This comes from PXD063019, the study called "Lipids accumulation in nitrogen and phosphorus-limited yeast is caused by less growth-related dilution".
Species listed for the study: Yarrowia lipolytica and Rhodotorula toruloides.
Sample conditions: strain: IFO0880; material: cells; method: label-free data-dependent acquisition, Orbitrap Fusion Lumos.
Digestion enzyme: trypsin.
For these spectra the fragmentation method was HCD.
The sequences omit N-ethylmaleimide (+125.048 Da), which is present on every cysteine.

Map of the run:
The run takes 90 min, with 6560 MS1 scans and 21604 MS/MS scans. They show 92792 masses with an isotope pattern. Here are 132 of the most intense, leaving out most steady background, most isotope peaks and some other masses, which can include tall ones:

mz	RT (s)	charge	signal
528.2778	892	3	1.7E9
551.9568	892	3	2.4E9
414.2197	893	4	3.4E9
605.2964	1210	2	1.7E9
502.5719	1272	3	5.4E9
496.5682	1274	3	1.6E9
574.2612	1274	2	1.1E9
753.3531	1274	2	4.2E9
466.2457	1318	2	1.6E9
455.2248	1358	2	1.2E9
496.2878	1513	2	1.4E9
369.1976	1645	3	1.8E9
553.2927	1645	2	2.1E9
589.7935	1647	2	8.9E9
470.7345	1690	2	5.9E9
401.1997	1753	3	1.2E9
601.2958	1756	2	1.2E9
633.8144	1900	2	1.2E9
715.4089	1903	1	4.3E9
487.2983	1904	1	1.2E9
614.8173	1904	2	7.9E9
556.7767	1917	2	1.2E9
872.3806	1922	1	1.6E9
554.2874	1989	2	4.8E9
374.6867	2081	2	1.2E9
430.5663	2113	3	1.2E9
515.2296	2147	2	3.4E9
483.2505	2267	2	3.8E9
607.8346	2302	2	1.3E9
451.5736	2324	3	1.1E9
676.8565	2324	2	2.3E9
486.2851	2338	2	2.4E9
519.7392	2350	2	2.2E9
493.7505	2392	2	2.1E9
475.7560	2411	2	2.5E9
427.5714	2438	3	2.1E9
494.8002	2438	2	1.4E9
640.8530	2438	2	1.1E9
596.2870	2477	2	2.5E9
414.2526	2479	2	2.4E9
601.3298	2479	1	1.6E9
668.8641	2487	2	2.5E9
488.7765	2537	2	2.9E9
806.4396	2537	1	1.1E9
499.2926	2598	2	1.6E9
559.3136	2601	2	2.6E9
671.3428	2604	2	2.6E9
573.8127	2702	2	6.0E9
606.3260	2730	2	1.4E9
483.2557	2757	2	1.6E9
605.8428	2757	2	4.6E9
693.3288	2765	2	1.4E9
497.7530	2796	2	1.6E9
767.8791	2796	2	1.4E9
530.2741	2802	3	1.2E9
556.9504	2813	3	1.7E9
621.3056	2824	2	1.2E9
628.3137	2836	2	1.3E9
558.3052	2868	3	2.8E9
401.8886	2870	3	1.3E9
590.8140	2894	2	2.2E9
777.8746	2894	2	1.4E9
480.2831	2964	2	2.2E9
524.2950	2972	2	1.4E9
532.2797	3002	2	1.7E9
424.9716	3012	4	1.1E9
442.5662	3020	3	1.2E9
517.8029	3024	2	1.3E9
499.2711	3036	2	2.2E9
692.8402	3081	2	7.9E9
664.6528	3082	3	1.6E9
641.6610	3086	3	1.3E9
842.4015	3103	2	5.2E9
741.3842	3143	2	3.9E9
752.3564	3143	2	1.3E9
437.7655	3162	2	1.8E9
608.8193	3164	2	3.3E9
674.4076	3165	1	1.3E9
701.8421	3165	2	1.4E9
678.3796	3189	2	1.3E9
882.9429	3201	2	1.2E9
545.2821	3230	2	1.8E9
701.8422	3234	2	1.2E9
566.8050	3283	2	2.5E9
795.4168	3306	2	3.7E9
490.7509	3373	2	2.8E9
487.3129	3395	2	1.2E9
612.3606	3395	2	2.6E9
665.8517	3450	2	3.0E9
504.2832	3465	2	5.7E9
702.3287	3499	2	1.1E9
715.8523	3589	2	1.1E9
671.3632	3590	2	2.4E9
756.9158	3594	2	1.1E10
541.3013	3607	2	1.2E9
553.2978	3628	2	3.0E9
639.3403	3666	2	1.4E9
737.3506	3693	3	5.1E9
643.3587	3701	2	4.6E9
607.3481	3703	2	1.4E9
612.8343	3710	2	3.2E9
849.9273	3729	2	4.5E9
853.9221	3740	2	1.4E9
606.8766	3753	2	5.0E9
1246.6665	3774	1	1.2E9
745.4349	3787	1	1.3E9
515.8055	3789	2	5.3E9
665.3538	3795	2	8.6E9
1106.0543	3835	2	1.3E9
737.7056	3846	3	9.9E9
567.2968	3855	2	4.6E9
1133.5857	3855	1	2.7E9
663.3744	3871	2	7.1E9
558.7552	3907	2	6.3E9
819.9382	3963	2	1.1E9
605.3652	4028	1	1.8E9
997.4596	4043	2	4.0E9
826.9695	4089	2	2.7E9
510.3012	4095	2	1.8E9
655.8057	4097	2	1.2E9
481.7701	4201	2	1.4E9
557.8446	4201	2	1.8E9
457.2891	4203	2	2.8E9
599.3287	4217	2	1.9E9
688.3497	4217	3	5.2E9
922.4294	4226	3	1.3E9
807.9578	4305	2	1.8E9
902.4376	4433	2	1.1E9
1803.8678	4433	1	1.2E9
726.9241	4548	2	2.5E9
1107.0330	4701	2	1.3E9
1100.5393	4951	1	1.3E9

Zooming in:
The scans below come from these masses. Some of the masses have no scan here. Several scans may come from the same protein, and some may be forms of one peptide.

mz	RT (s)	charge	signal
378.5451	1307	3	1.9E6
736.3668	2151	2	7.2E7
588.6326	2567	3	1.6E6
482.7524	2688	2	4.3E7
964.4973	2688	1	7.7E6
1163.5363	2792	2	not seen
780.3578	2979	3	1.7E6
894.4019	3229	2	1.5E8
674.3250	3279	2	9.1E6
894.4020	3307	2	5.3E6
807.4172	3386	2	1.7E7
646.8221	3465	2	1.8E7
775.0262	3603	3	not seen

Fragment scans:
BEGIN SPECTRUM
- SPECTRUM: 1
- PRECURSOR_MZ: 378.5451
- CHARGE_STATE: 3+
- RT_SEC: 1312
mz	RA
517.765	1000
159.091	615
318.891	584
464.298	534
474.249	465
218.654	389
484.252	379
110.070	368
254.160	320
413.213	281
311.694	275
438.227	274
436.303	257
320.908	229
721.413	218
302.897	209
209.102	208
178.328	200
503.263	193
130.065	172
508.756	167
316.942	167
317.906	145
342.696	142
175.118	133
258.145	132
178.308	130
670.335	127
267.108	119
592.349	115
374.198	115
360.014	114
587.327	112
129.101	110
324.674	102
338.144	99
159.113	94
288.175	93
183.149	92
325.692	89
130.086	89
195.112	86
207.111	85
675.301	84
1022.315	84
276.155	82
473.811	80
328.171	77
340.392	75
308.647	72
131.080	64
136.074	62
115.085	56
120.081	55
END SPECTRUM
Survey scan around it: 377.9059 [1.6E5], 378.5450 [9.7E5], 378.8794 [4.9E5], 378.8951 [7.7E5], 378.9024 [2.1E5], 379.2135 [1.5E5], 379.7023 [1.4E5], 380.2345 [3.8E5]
Proposed sequence: PRPLWAHEK (prob. 0.99)
Protein: BY PROTMAP: gi|342320437|gb|EGU12377.1| Transducin family protein/WD-40 repeat family protein [Rhodotorula glutinis ATCC 204091] (FGENESH: predicted gene_7.357, A0A0K3CLM5)
What each peak is:
m/z 159.091: imm(W)
m/z 464.298: b4
m/z 484.252: y4
m/z 110.070: imm(H)
m/z 254.160: b2
m/z 413.213: y3
m/z 436.303: a4
m/z 721.413: b6
m/z 258.145: y2-H2O
m/z 670.335: y5
m/z 129.101: y1-H2O
m/z 338.144: int(AHE)
m/z 325.692: b5^2+
m/z 130.086: y1-NH3
m/z 207.111: y3^2+
m/z 276.155: y2

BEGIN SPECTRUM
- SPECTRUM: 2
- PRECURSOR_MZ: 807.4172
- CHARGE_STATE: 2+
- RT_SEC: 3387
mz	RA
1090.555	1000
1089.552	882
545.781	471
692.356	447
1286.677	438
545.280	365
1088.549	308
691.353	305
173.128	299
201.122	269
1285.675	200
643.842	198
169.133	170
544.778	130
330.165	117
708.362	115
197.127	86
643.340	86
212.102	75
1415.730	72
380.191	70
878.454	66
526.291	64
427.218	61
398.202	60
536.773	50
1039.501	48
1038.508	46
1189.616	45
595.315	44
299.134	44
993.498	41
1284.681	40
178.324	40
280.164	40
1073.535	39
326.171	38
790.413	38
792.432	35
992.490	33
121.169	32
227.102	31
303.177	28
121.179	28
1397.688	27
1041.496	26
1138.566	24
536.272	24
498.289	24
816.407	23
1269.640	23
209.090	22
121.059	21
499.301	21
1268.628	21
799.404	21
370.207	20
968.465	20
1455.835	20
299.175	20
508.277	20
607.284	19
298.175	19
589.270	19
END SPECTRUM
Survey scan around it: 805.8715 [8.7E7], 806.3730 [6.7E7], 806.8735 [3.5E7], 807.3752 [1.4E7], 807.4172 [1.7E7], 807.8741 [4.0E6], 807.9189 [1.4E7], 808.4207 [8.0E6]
Proposed sequence: TVEPVPNSVPFGSAGR (prob. 0.90)
Protein: Enhancer of polycomb-like protein (FGENESH: predicted gene_8.411, A0A0K3CJJ0)
What each peak is:
m/z 1088.549: y11
m/z 691.353: y7
m/z 173.128: a2
m/z 201.122: b2
m/z 544.778: y11^2+
m/z 330.165: b3
m/z 526.291: b5
m/z 427.218: b4
m/z 398.202: int(VPNS)
m/z 299.134: int(PNS)
m/z 1284.681: y13
m/z 326.171: int(VEP)
m/z 790.413: y8
m/z 303.177: y3
m/z 498.289: a5
m/z 508.277: b5-H2O

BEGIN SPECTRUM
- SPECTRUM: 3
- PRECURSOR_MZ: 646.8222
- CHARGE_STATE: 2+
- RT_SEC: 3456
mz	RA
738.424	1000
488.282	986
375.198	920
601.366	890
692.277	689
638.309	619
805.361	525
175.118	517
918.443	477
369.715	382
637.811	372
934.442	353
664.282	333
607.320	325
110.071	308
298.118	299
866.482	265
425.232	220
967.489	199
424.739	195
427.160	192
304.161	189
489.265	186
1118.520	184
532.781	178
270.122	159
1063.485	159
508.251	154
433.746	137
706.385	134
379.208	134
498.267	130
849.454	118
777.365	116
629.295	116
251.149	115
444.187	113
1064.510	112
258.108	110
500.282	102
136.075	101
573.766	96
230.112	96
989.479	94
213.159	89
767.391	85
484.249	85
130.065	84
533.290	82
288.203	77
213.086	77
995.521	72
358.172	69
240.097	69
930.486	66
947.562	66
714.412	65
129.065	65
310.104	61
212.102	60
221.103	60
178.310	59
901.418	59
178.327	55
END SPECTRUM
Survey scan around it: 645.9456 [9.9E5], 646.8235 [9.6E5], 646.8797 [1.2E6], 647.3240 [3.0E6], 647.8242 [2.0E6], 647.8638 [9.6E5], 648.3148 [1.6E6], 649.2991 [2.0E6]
Proposed sequence: [Gln->pyro-Glu]-QWEQHLIAER (prob. 0.99)
Protein: RHTO0S24e01178g1_1 (RHTO0S_24e01178g, A0A061BML1)
What each peak is:
m/z 738.424: y6
m/z 488.282: y4
m/z 375.198: y3
m/z 601.366: y5
m/z 692.277: b5
m/z 638.309: precursor-NH3^2+
m/z 805.361: b6
m/z 175.118: y1
m/z 918.443: b7
m/z 369.715: y6^2+
m/z 637.811: precursor-H2O^2+
m/z 664.282: a5
m/z 110.071: imm(H)
m/z 298.118: b2
m/z 866.482: y7
m/z 425.232: y7-NH3^2+
m/z 424.739: y7-H2O^2+
m/z 427.160: b3
m/z 304.161: y2
m/z 489.265: y8-H2O^2+
m/z 1118.520: b9
m/z 270.122: a2
m/z 508.251: int(EQHL)
m/z 433.746: y7^2+
m/z 379.208: int(QHL)
m/z 498.267: y8^2+
m/z 849.454: y7-NH3
m/z 777.365: a6
m/z 251.149: int(HL)
m/z 444.187: int(WEQ)
m/z 258.108: int(EQ)
m/z 230.112: int(EQ-CO)
m/z 989.479: b8
m/z 995.521: y8
m/z 358.172: y3-NH3
m/z 240.097: int(EQ-H2O)
m/z 901.418: b7-NH3

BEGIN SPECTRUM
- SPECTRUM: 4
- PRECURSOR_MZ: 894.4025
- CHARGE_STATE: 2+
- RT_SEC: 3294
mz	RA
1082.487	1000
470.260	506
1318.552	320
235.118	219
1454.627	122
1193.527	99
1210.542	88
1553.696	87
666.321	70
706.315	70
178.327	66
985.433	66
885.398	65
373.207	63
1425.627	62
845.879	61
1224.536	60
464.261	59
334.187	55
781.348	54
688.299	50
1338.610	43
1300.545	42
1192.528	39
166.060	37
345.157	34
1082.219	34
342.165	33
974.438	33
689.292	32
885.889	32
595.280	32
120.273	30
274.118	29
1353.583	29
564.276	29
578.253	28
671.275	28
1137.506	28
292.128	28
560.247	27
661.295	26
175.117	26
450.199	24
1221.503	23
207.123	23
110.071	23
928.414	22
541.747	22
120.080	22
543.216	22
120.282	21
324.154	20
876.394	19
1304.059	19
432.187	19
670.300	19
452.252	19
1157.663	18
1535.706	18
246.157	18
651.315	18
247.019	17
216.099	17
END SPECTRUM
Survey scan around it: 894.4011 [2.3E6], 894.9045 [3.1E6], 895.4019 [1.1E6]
Proposed sequence: FGSASQQPGFDSDAFAR (prob. 0.99)
Protein: DnaJ homolog 1, mitochondrial (FGENESH: predicted gene_1.94, A0A0K3C5W8)
What each peak is:
m/z 1082.487: y10
m/z 1193.527: y11-NH3
m/z 1210.542: y11
m/z 666.321: y6
m/z 706.315: b7
m/z 985.433: y9
m/z 885.398: precursor-H2O^2+
m/z 1425.627: y13
m/z 464.261: y4
m/z 781.348: y7
m/z 688.299: b7-H2O
m/z 1338.610: y12
m/z 1192.528: y11-H2O
m/z 345.157: b4-H2O
m/z 689.292: b7-NH3
m/z 885.889: precursor-NH3^2+
m/z 274.118: b3-H2O
m/z 578.253: b6
m/z 292.128: b3
m/z 560.247: b6-H2O
m/z 661.295: y12-NH3^2+
m/z 175.117: y1
m/z 450.199: b5
m/z 928.414: y8
m/z 541.747: y10^2+
m/z 120.080: imm(F)
m/z 432.187: b5-H2O
m/z 246.157: y2
m/z 216.099: int(SQ)

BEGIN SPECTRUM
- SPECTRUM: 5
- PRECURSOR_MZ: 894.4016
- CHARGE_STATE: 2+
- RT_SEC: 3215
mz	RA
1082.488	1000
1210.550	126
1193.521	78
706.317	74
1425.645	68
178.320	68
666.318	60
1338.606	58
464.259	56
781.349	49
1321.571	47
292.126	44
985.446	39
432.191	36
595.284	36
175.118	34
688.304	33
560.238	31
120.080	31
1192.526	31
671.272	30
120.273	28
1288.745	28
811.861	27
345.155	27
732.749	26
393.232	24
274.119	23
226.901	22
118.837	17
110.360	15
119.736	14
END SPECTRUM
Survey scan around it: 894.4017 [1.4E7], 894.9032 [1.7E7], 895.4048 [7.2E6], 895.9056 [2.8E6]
The same precursor as scan 4. Recurring here: scan 4's y4, y6, y7, y9, y10, y11, y12 and y13.
Proposed sequence: FGSASQQPGFDSDAFAR (prob. 0.99)
Protein: DnaJ homolog 1, mitochondrial (FGENESH: predicted gene_1.94, A0A0K3C5W8)
What each peak is:
m/z 1082.488: y10
m/z 1210.550: y11
m/z 1193.521: y11-NH3
m/z 706.317: b7
m/z 1425.645: y13
m/z 666.318: y6
m/z 1338.606: y12
m/z 464.259: y4
m/z 781.349: y7
m/z 1321.571: y12-NH3
m/z 292.126: b3
m/z 985.446: y9
m/z 432.191: b5-H2O
m/z 175.118: y1
m/z 688.304: b7-H2O
m/z 560.238: b6-H2O
m/z 120.080: imm(F)
m/z 1192.526: y11-H2O
m/z 811.861: y16-H2O^2+
m/z 345.155: b4-H2O
m/z 393.232: y3
m/z 274.119: b3-H2O

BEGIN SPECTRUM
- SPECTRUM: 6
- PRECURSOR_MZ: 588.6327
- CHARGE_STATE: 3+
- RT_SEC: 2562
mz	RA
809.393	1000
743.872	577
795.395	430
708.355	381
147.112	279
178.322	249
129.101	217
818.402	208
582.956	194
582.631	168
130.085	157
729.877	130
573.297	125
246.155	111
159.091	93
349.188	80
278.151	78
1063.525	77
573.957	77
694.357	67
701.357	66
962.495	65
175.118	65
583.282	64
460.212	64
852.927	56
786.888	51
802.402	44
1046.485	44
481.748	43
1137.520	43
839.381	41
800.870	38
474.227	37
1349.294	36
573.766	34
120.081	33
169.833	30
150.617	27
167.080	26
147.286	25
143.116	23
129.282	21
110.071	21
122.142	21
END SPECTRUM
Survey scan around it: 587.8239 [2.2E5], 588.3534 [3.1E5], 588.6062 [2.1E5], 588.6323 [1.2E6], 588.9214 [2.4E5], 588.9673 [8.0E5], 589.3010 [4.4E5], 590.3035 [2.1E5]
Proposed sequence: RDTSIQTWARAEAMK (prob. 0.98)
Protein: NADH dehydrogenase [ubiquinone] 1 beta subcomplex subunit 11, mitochondrial (RHTO0S_04e09780g, A0A061AWL8)
What each peak is:
m/z 809.393: b14^2+
m/z 743.872: b13^2+
m/z 795.395: y14-H2O^2+
m/z 708.355: b12^2+
m/z 147.112: y1
m/z 129.101: y1-H2O
m/z 582.956: precursor-NH3^3+
m/z 582.631: precursor-H2O^3+
m/z 130.085: y1-NH3
m/z 573.297: b5
m/z 159.091: imm(W)
m/z 349.188: y3
m/z 278.151: y2
m/z 1063.525: y9
m/z 701.357: b6
m/z 962.495: y8
m/z 460.212: b4
m/z 802.402: b7
m/z 481.748: y8^2+
m/z 800.870: b14-NH3^2+

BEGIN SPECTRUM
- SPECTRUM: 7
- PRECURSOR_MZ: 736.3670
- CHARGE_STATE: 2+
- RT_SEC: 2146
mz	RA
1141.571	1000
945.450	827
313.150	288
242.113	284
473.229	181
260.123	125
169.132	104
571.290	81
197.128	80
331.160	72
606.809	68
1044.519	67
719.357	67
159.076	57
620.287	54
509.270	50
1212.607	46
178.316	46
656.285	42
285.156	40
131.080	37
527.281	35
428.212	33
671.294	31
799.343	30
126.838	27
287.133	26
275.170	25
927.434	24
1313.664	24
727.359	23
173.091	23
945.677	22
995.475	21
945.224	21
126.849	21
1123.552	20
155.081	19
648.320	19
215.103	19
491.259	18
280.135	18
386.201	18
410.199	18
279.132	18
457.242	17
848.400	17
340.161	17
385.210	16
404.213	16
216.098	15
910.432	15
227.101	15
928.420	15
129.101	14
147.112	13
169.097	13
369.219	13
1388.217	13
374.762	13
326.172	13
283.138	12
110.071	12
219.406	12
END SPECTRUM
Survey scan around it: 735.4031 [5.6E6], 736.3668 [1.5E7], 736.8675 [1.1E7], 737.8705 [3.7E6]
Proposed sequence: SATAPVPEVSEEQK (prob. 0.99)
Protein: BY PROTMAP: gi|472586485|gb|EMS24004.1| DNA-binding SAP domain containing protein [Rhodosporidium toruloides NP11] gi|647397889|emb|CDR41281.1| RHTO0S06e00276g1_1 [Rhodosporidium toruloides] (FGENESH: predicted gene_2.8, A0A0K3C7Z6)
What each peak is:
m/z 1141.571: y10
m/z 945.450: y8
m/z 313.150: b4-H2O
m/z 242.113: b3-H2O
m/z 473.229: y8^2+
m/z 260.123: b3
m/z 169.132: int(PV-CO)
m/z 571.290: y10^2+
m/z 197.128: int(PV)
m/z 331.160: b4
m/z 606.809: y11^2+
m/z 1044.519: y9
m/z 719.357: y6
m/z 159.076: b2
m/z 620.287: y5
m/z 509.270: b6-H2O
m/z 1212.607: y11
m/z 131.080: a2
m/z 527.281: b6
m/z 428.212: b5
m/z 275.170: y2
m/z 927.434: y8-H2O
m/z 1313.664: y12
m/z 727.359: precursor-H2O^2+
m/z 173.091: int(AT)
m/z 1123.552: y10-H2O
m/z 155.081: int(AT-H2O)
m/z 648.320: y12-H2O^2+
m/z 386.201: y3-H2O
m/z 410.199: b5-H2O
m/z 848.400: y7
m/z 404.213: y3
m/z 227.101: int(PE)
m/z 928.420: y8-NH3
m/z 129.101: y1-H2O
m/z 147.112: y1
m/z 169.097: int(AP)
m/z 326.172: int(VPE)

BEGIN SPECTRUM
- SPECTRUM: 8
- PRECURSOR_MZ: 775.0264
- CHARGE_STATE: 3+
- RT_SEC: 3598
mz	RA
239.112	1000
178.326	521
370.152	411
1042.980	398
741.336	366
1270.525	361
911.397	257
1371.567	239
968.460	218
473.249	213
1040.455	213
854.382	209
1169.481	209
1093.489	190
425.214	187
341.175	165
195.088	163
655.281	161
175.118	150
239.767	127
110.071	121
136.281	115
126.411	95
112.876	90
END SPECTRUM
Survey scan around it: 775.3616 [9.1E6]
Proposed sequence: THMLDLIQTTEEGHYESYR (prob. 0.99)
Protein: RHTO0S24e01178g1_1 (RHTO0S_24e01178g, A0A061BML1)
What each peak is:
m/z 239.112: b2
m/z 370.152: b3
m/z 1042.980: y17^2+
m/z 1270.525: y10
m/z 911.397: y7
m/z 1371.567: y11
m/z 968.460: y16-H2O^2+
m/z 1040.455: y8
m/z 854.382: y6
m/z 1169.481: y9
m/z 425.214: y3
m/z 195.088: int(GH)
m/z 175.118: y1
m/z 110.071: imm(H)

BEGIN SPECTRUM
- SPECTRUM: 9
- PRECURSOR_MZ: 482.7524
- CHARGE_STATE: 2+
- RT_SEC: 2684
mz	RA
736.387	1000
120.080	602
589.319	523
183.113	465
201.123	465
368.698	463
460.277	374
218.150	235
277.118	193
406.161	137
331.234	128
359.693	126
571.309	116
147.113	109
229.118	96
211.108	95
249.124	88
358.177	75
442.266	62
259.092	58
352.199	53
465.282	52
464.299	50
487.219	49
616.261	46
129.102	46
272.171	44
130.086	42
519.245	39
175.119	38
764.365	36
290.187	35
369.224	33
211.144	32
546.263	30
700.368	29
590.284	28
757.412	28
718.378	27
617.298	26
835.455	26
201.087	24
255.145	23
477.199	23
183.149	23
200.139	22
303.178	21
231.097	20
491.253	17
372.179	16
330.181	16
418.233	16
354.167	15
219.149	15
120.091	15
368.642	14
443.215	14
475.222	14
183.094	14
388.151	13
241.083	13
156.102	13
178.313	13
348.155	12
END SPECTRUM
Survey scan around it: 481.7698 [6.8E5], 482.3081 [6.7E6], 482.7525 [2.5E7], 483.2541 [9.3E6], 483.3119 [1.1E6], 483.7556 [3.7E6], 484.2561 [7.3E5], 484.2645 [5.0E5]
Proposed sequence: EVFEEIAK (prob. 0.99)
Protein: DnaJ homolog 1, mitochondrial (FGENESH: predicted gene_1.94, A0A0K3C5W8)
What each peak is:
m/z 736.387: y6
m/z 120.080: imm(F)
m/z 589.319: y5
m/z 201.123: a2
m/z 368.698: y6^2+
m/z 460.277: y4
m/z 218.150: y2
m/z 277.118: int(FE)
m/z 406.161: int(FEE)
m/z 331.234: y3
m/z 359.693: y6-H2O^2+
m/z 571.309: y5-H2O
m/z 147.113: y1
m/z 229.118: b2
m/z 211.108: b2-H2O
m/z 249.124: int(FE-CO)
m/z 358.177: b3-H2O
m/z 442.266: y4-H2O
m/z 259.092: int(EE)
m/z 487.219: b4-H2O
m/z 616.261: b5-H2O
m/z 129.102: y1-H2O
m/z 130.086: y1-NH3
m/z 519.245: int(FEEI)
m/z 718.378: y6-H2O
m/z 835.455: y7
m/z 200.139: y2-H2O
m/z 231.097: int(EE-CO)
m/z 372.179: int(EEI)
m/z 418.233: y7^2+
m/z 354.167: int(EEI-H2O)
m/z 443.215: int(EEIA)
m/z 388.151: int(FEE-H2O)
m/z 241.083: int(EE-H2O)

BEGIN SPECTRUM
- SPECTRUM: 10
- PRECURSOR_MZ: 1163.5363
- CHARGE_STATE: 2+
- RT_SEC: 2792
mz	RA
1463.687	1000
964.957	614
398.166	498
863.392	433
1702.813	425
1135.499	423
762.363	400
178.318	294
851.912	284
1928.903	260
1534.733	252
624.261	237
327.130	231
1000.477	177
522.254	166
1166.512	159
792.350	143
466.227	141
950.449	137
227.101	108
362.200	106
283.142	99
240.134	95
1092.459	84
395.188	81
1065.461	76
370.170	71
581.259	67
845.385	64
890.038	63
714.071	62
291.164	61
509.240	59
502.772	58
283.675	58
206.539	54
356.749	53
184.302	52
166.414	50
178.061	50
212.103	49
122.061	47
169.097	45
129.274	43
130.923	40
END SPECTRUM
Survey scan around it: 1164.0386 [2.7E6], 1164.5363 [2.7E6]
Proposed sequence: DPNAPEPAAPSITDSTPSTDASGK (prob. 0.99)
Protein: BY PROTMAP: gi|342320437|gb|EGU12377.1| Transducin family protein/WD-40 repeat family protein [Rhodotorula glutinis ATCC 204091] (FGENESH: predicted gene_7.357, A0A0K3CLM5)
What each peak is:
m/z 1463.687: b15
m/z 964.957: y20^2+
m/z 398.166: b4
m/z 863.392: b9
m/z 1702.813: y18
m/z 762.363: y8
m/z 851.912: y18^2+
m/z 1928.903: y20
m/z 1534.733: y16
m/z 624.261: b6
m/z 327.130: b3
m/z 1000.477: y21^2+
m/z 1166.512: y12
m/z 792.350: b8
m/z 466.227: int(PEPAA)
m/z 950.449: y10
m/z 227.101: int(PE)
m/z 362.200: y4
m/z 283.142: int(PNA)
m/z 240.134: int(PAA)
m/z 1065.461: y11
m/z 370.170: a4
m/z 845.385: b9-H2O
m/z 291.164: y3
m/z 212.103: int(PN)
m/z 169.097: int(AP)

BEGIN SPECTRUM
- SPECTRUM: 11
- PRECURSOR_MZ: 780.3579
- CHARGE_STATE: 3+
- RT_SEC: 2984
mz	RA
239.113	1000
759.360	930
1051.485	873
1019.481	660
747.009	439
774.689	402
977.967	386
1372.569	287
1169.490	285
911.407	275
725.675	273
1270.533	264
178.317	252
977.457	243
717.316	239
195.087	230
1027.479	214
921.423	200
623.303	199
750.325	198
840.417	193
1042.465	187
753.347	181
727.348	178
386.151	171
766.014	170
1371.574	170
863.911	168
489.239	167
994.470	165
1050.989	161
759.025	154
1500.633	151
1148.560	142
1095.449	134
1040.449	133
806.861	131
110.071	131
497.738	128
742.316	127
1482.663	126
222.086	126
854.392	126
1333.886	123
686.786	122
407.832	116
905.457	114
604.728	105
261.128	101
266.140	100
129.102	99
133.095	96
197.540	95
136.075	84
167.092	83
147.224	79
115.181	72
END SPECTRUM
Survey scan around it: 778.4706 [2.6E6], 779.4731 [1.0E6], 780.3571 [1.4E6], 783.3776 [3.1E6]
Compared with scan 8, the neutral mass is about 15.99 Da heavier. Recurring here: scan 8's b2, y6, y7, y8, y9, y10 and y11. Shifted by that mass, divided by the ion's charge: that scan's b3 to 386.151, y17^2+ to 1050.989.
Proposed sequence: THM[Oxidation]LDLIQTTEEGHYESYR (prob. 0.99)
Protein: RHTO0S24e01178g1_1 (RHTO0S_24e01178g, A0A061BML1)
What each peak is:
m/z 239.113: b2
m/z 774.689: precursor-NH3^3+
m/z 977.967: y16^2+ M+1
m/z 1169.490: y9
m/z 911.407: y7
m/z 1270.533: y10
m/z 977.457: y16^2+
m/z 717.316: y5
m/z 750.325: y12^2+
m/z 840.417: b7
m/z 1042.465: y17-NH3^2+
m/z 727.348: b6
m/z 386.151: b3
m/z 1371.574: y11
m/z 489.239: int(M[Oxidation]LDL)
m/z 1050.989: y17^2+
m/z 759.025: precursor-CH4SO^3+
m/z 1040.449: y8
m/z 806.861: y13^2+
m/z 110.071: imm(H)
m/z 854.392: y6
m/z 136.075: imm(Y)

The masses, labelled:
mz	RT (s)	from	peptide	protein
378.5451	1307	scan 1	PRPLWAHEK	BY PROTMAP: gi|342320437|gb|EGU12377.1| Transducin family protein/WD-40 repeat family protein [Rhodotorula glutinis ATCC 204091] (A0A0K3CLM5)
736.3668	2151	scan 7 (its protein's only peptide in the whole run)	SATAPVPEVSEEQK	BY PROTMAP: gi|472586485|gb|EMS24004.1| DNA-binding SAP domain containing protein [Rhodosporidium toruloides NP11] gi|647397889|emb|CDR41281.1| RHTO0S06e00276g1_1 [Rhodosporidium toruloides] (A0A0K3C7Z6) (rests on one peptide)
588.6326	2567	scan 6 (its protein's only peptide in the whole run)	RDTSIQTWARAEAMK	NADH dehydrogenase [ubiquinone] 1 beta subcomplex subunit 11, mitochondrial (A0A061AWL8) (rests on one peptide)
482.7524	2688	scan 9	EVFEEIAK	DnaJ homolog 1, mitochondrial (A0A0K3C5W8)
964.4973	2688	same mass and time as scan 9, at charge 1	EVFEEIAK	DnaJ homolog 1, mitochondrial (A0A0K3C5W8)
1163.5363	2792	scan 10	DPNAPEPAAPSITDSTPSTDASGK	BY PROTMAP: gi|342320437|gb|EGU12377.1| Transducin family protein/WD-40 repeat family protein [Rhodotorula glutinis ATCC 204091] (A0A0K3CLM5)
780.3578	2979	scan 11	THM[Oxidation]LDLIQTTEEGHYESYR	RHTO0S24e01178g1_1 (A0A061BML1)
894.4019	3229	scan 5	FGSASQQPGFDSDAFAR	DnaJ homolog 1, mitochondrial (A0A0K3C5W8)
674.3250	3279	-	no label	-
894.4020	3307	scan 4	FGSASQQPGFDSDAFAR	DnaJ homolog 1, mitochondrial (A0A0K3C5W8)
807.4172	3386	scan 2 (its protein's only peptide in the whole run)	TVEPVPNSVPFGSAGR	Enhancer of polycomb-like protein (A0A0K3CJJ0) (rests on one peptide)
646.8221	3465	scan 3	[Gln->pyro-Glu]-QWEQHLIAER	RHTO0S24e01178g1_1 (A0A061BML1)
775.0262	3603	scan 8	THMLDLIQTTEEGHYESYR	RHTO0S24e01178g1_1 (A0A061BML1)

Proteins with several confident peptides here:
- Scans 1 and 10: 2 peptides of BY PROTMAP: gi|342320437|gb|EGU12377.1| Transducin family protein/WD-40 repeat family protein [Rhodotorula glutinis ATCC 204091] (FGENESH: predicted gene_7.357, A0A0K3CLM5). These scans cover residues 153-161 and 653-676 of its 964 residues.
- Scans 3, 8 and 11: 2 peptides of RHTO0S24e01178g1_1 (RHTO0S_24e01178g, A0A061BML1). These scans cover residues 269-287 and 333-342 of its 385 residues.
- Scans 4, 5 and 9: 2 peptides of DnaJ homolog 1, mitochondrial (FGENESH: predicted gene_1.94, A0A0K3C5W8). These scans cover residues 145-161 and 543-550 of its 598 residues.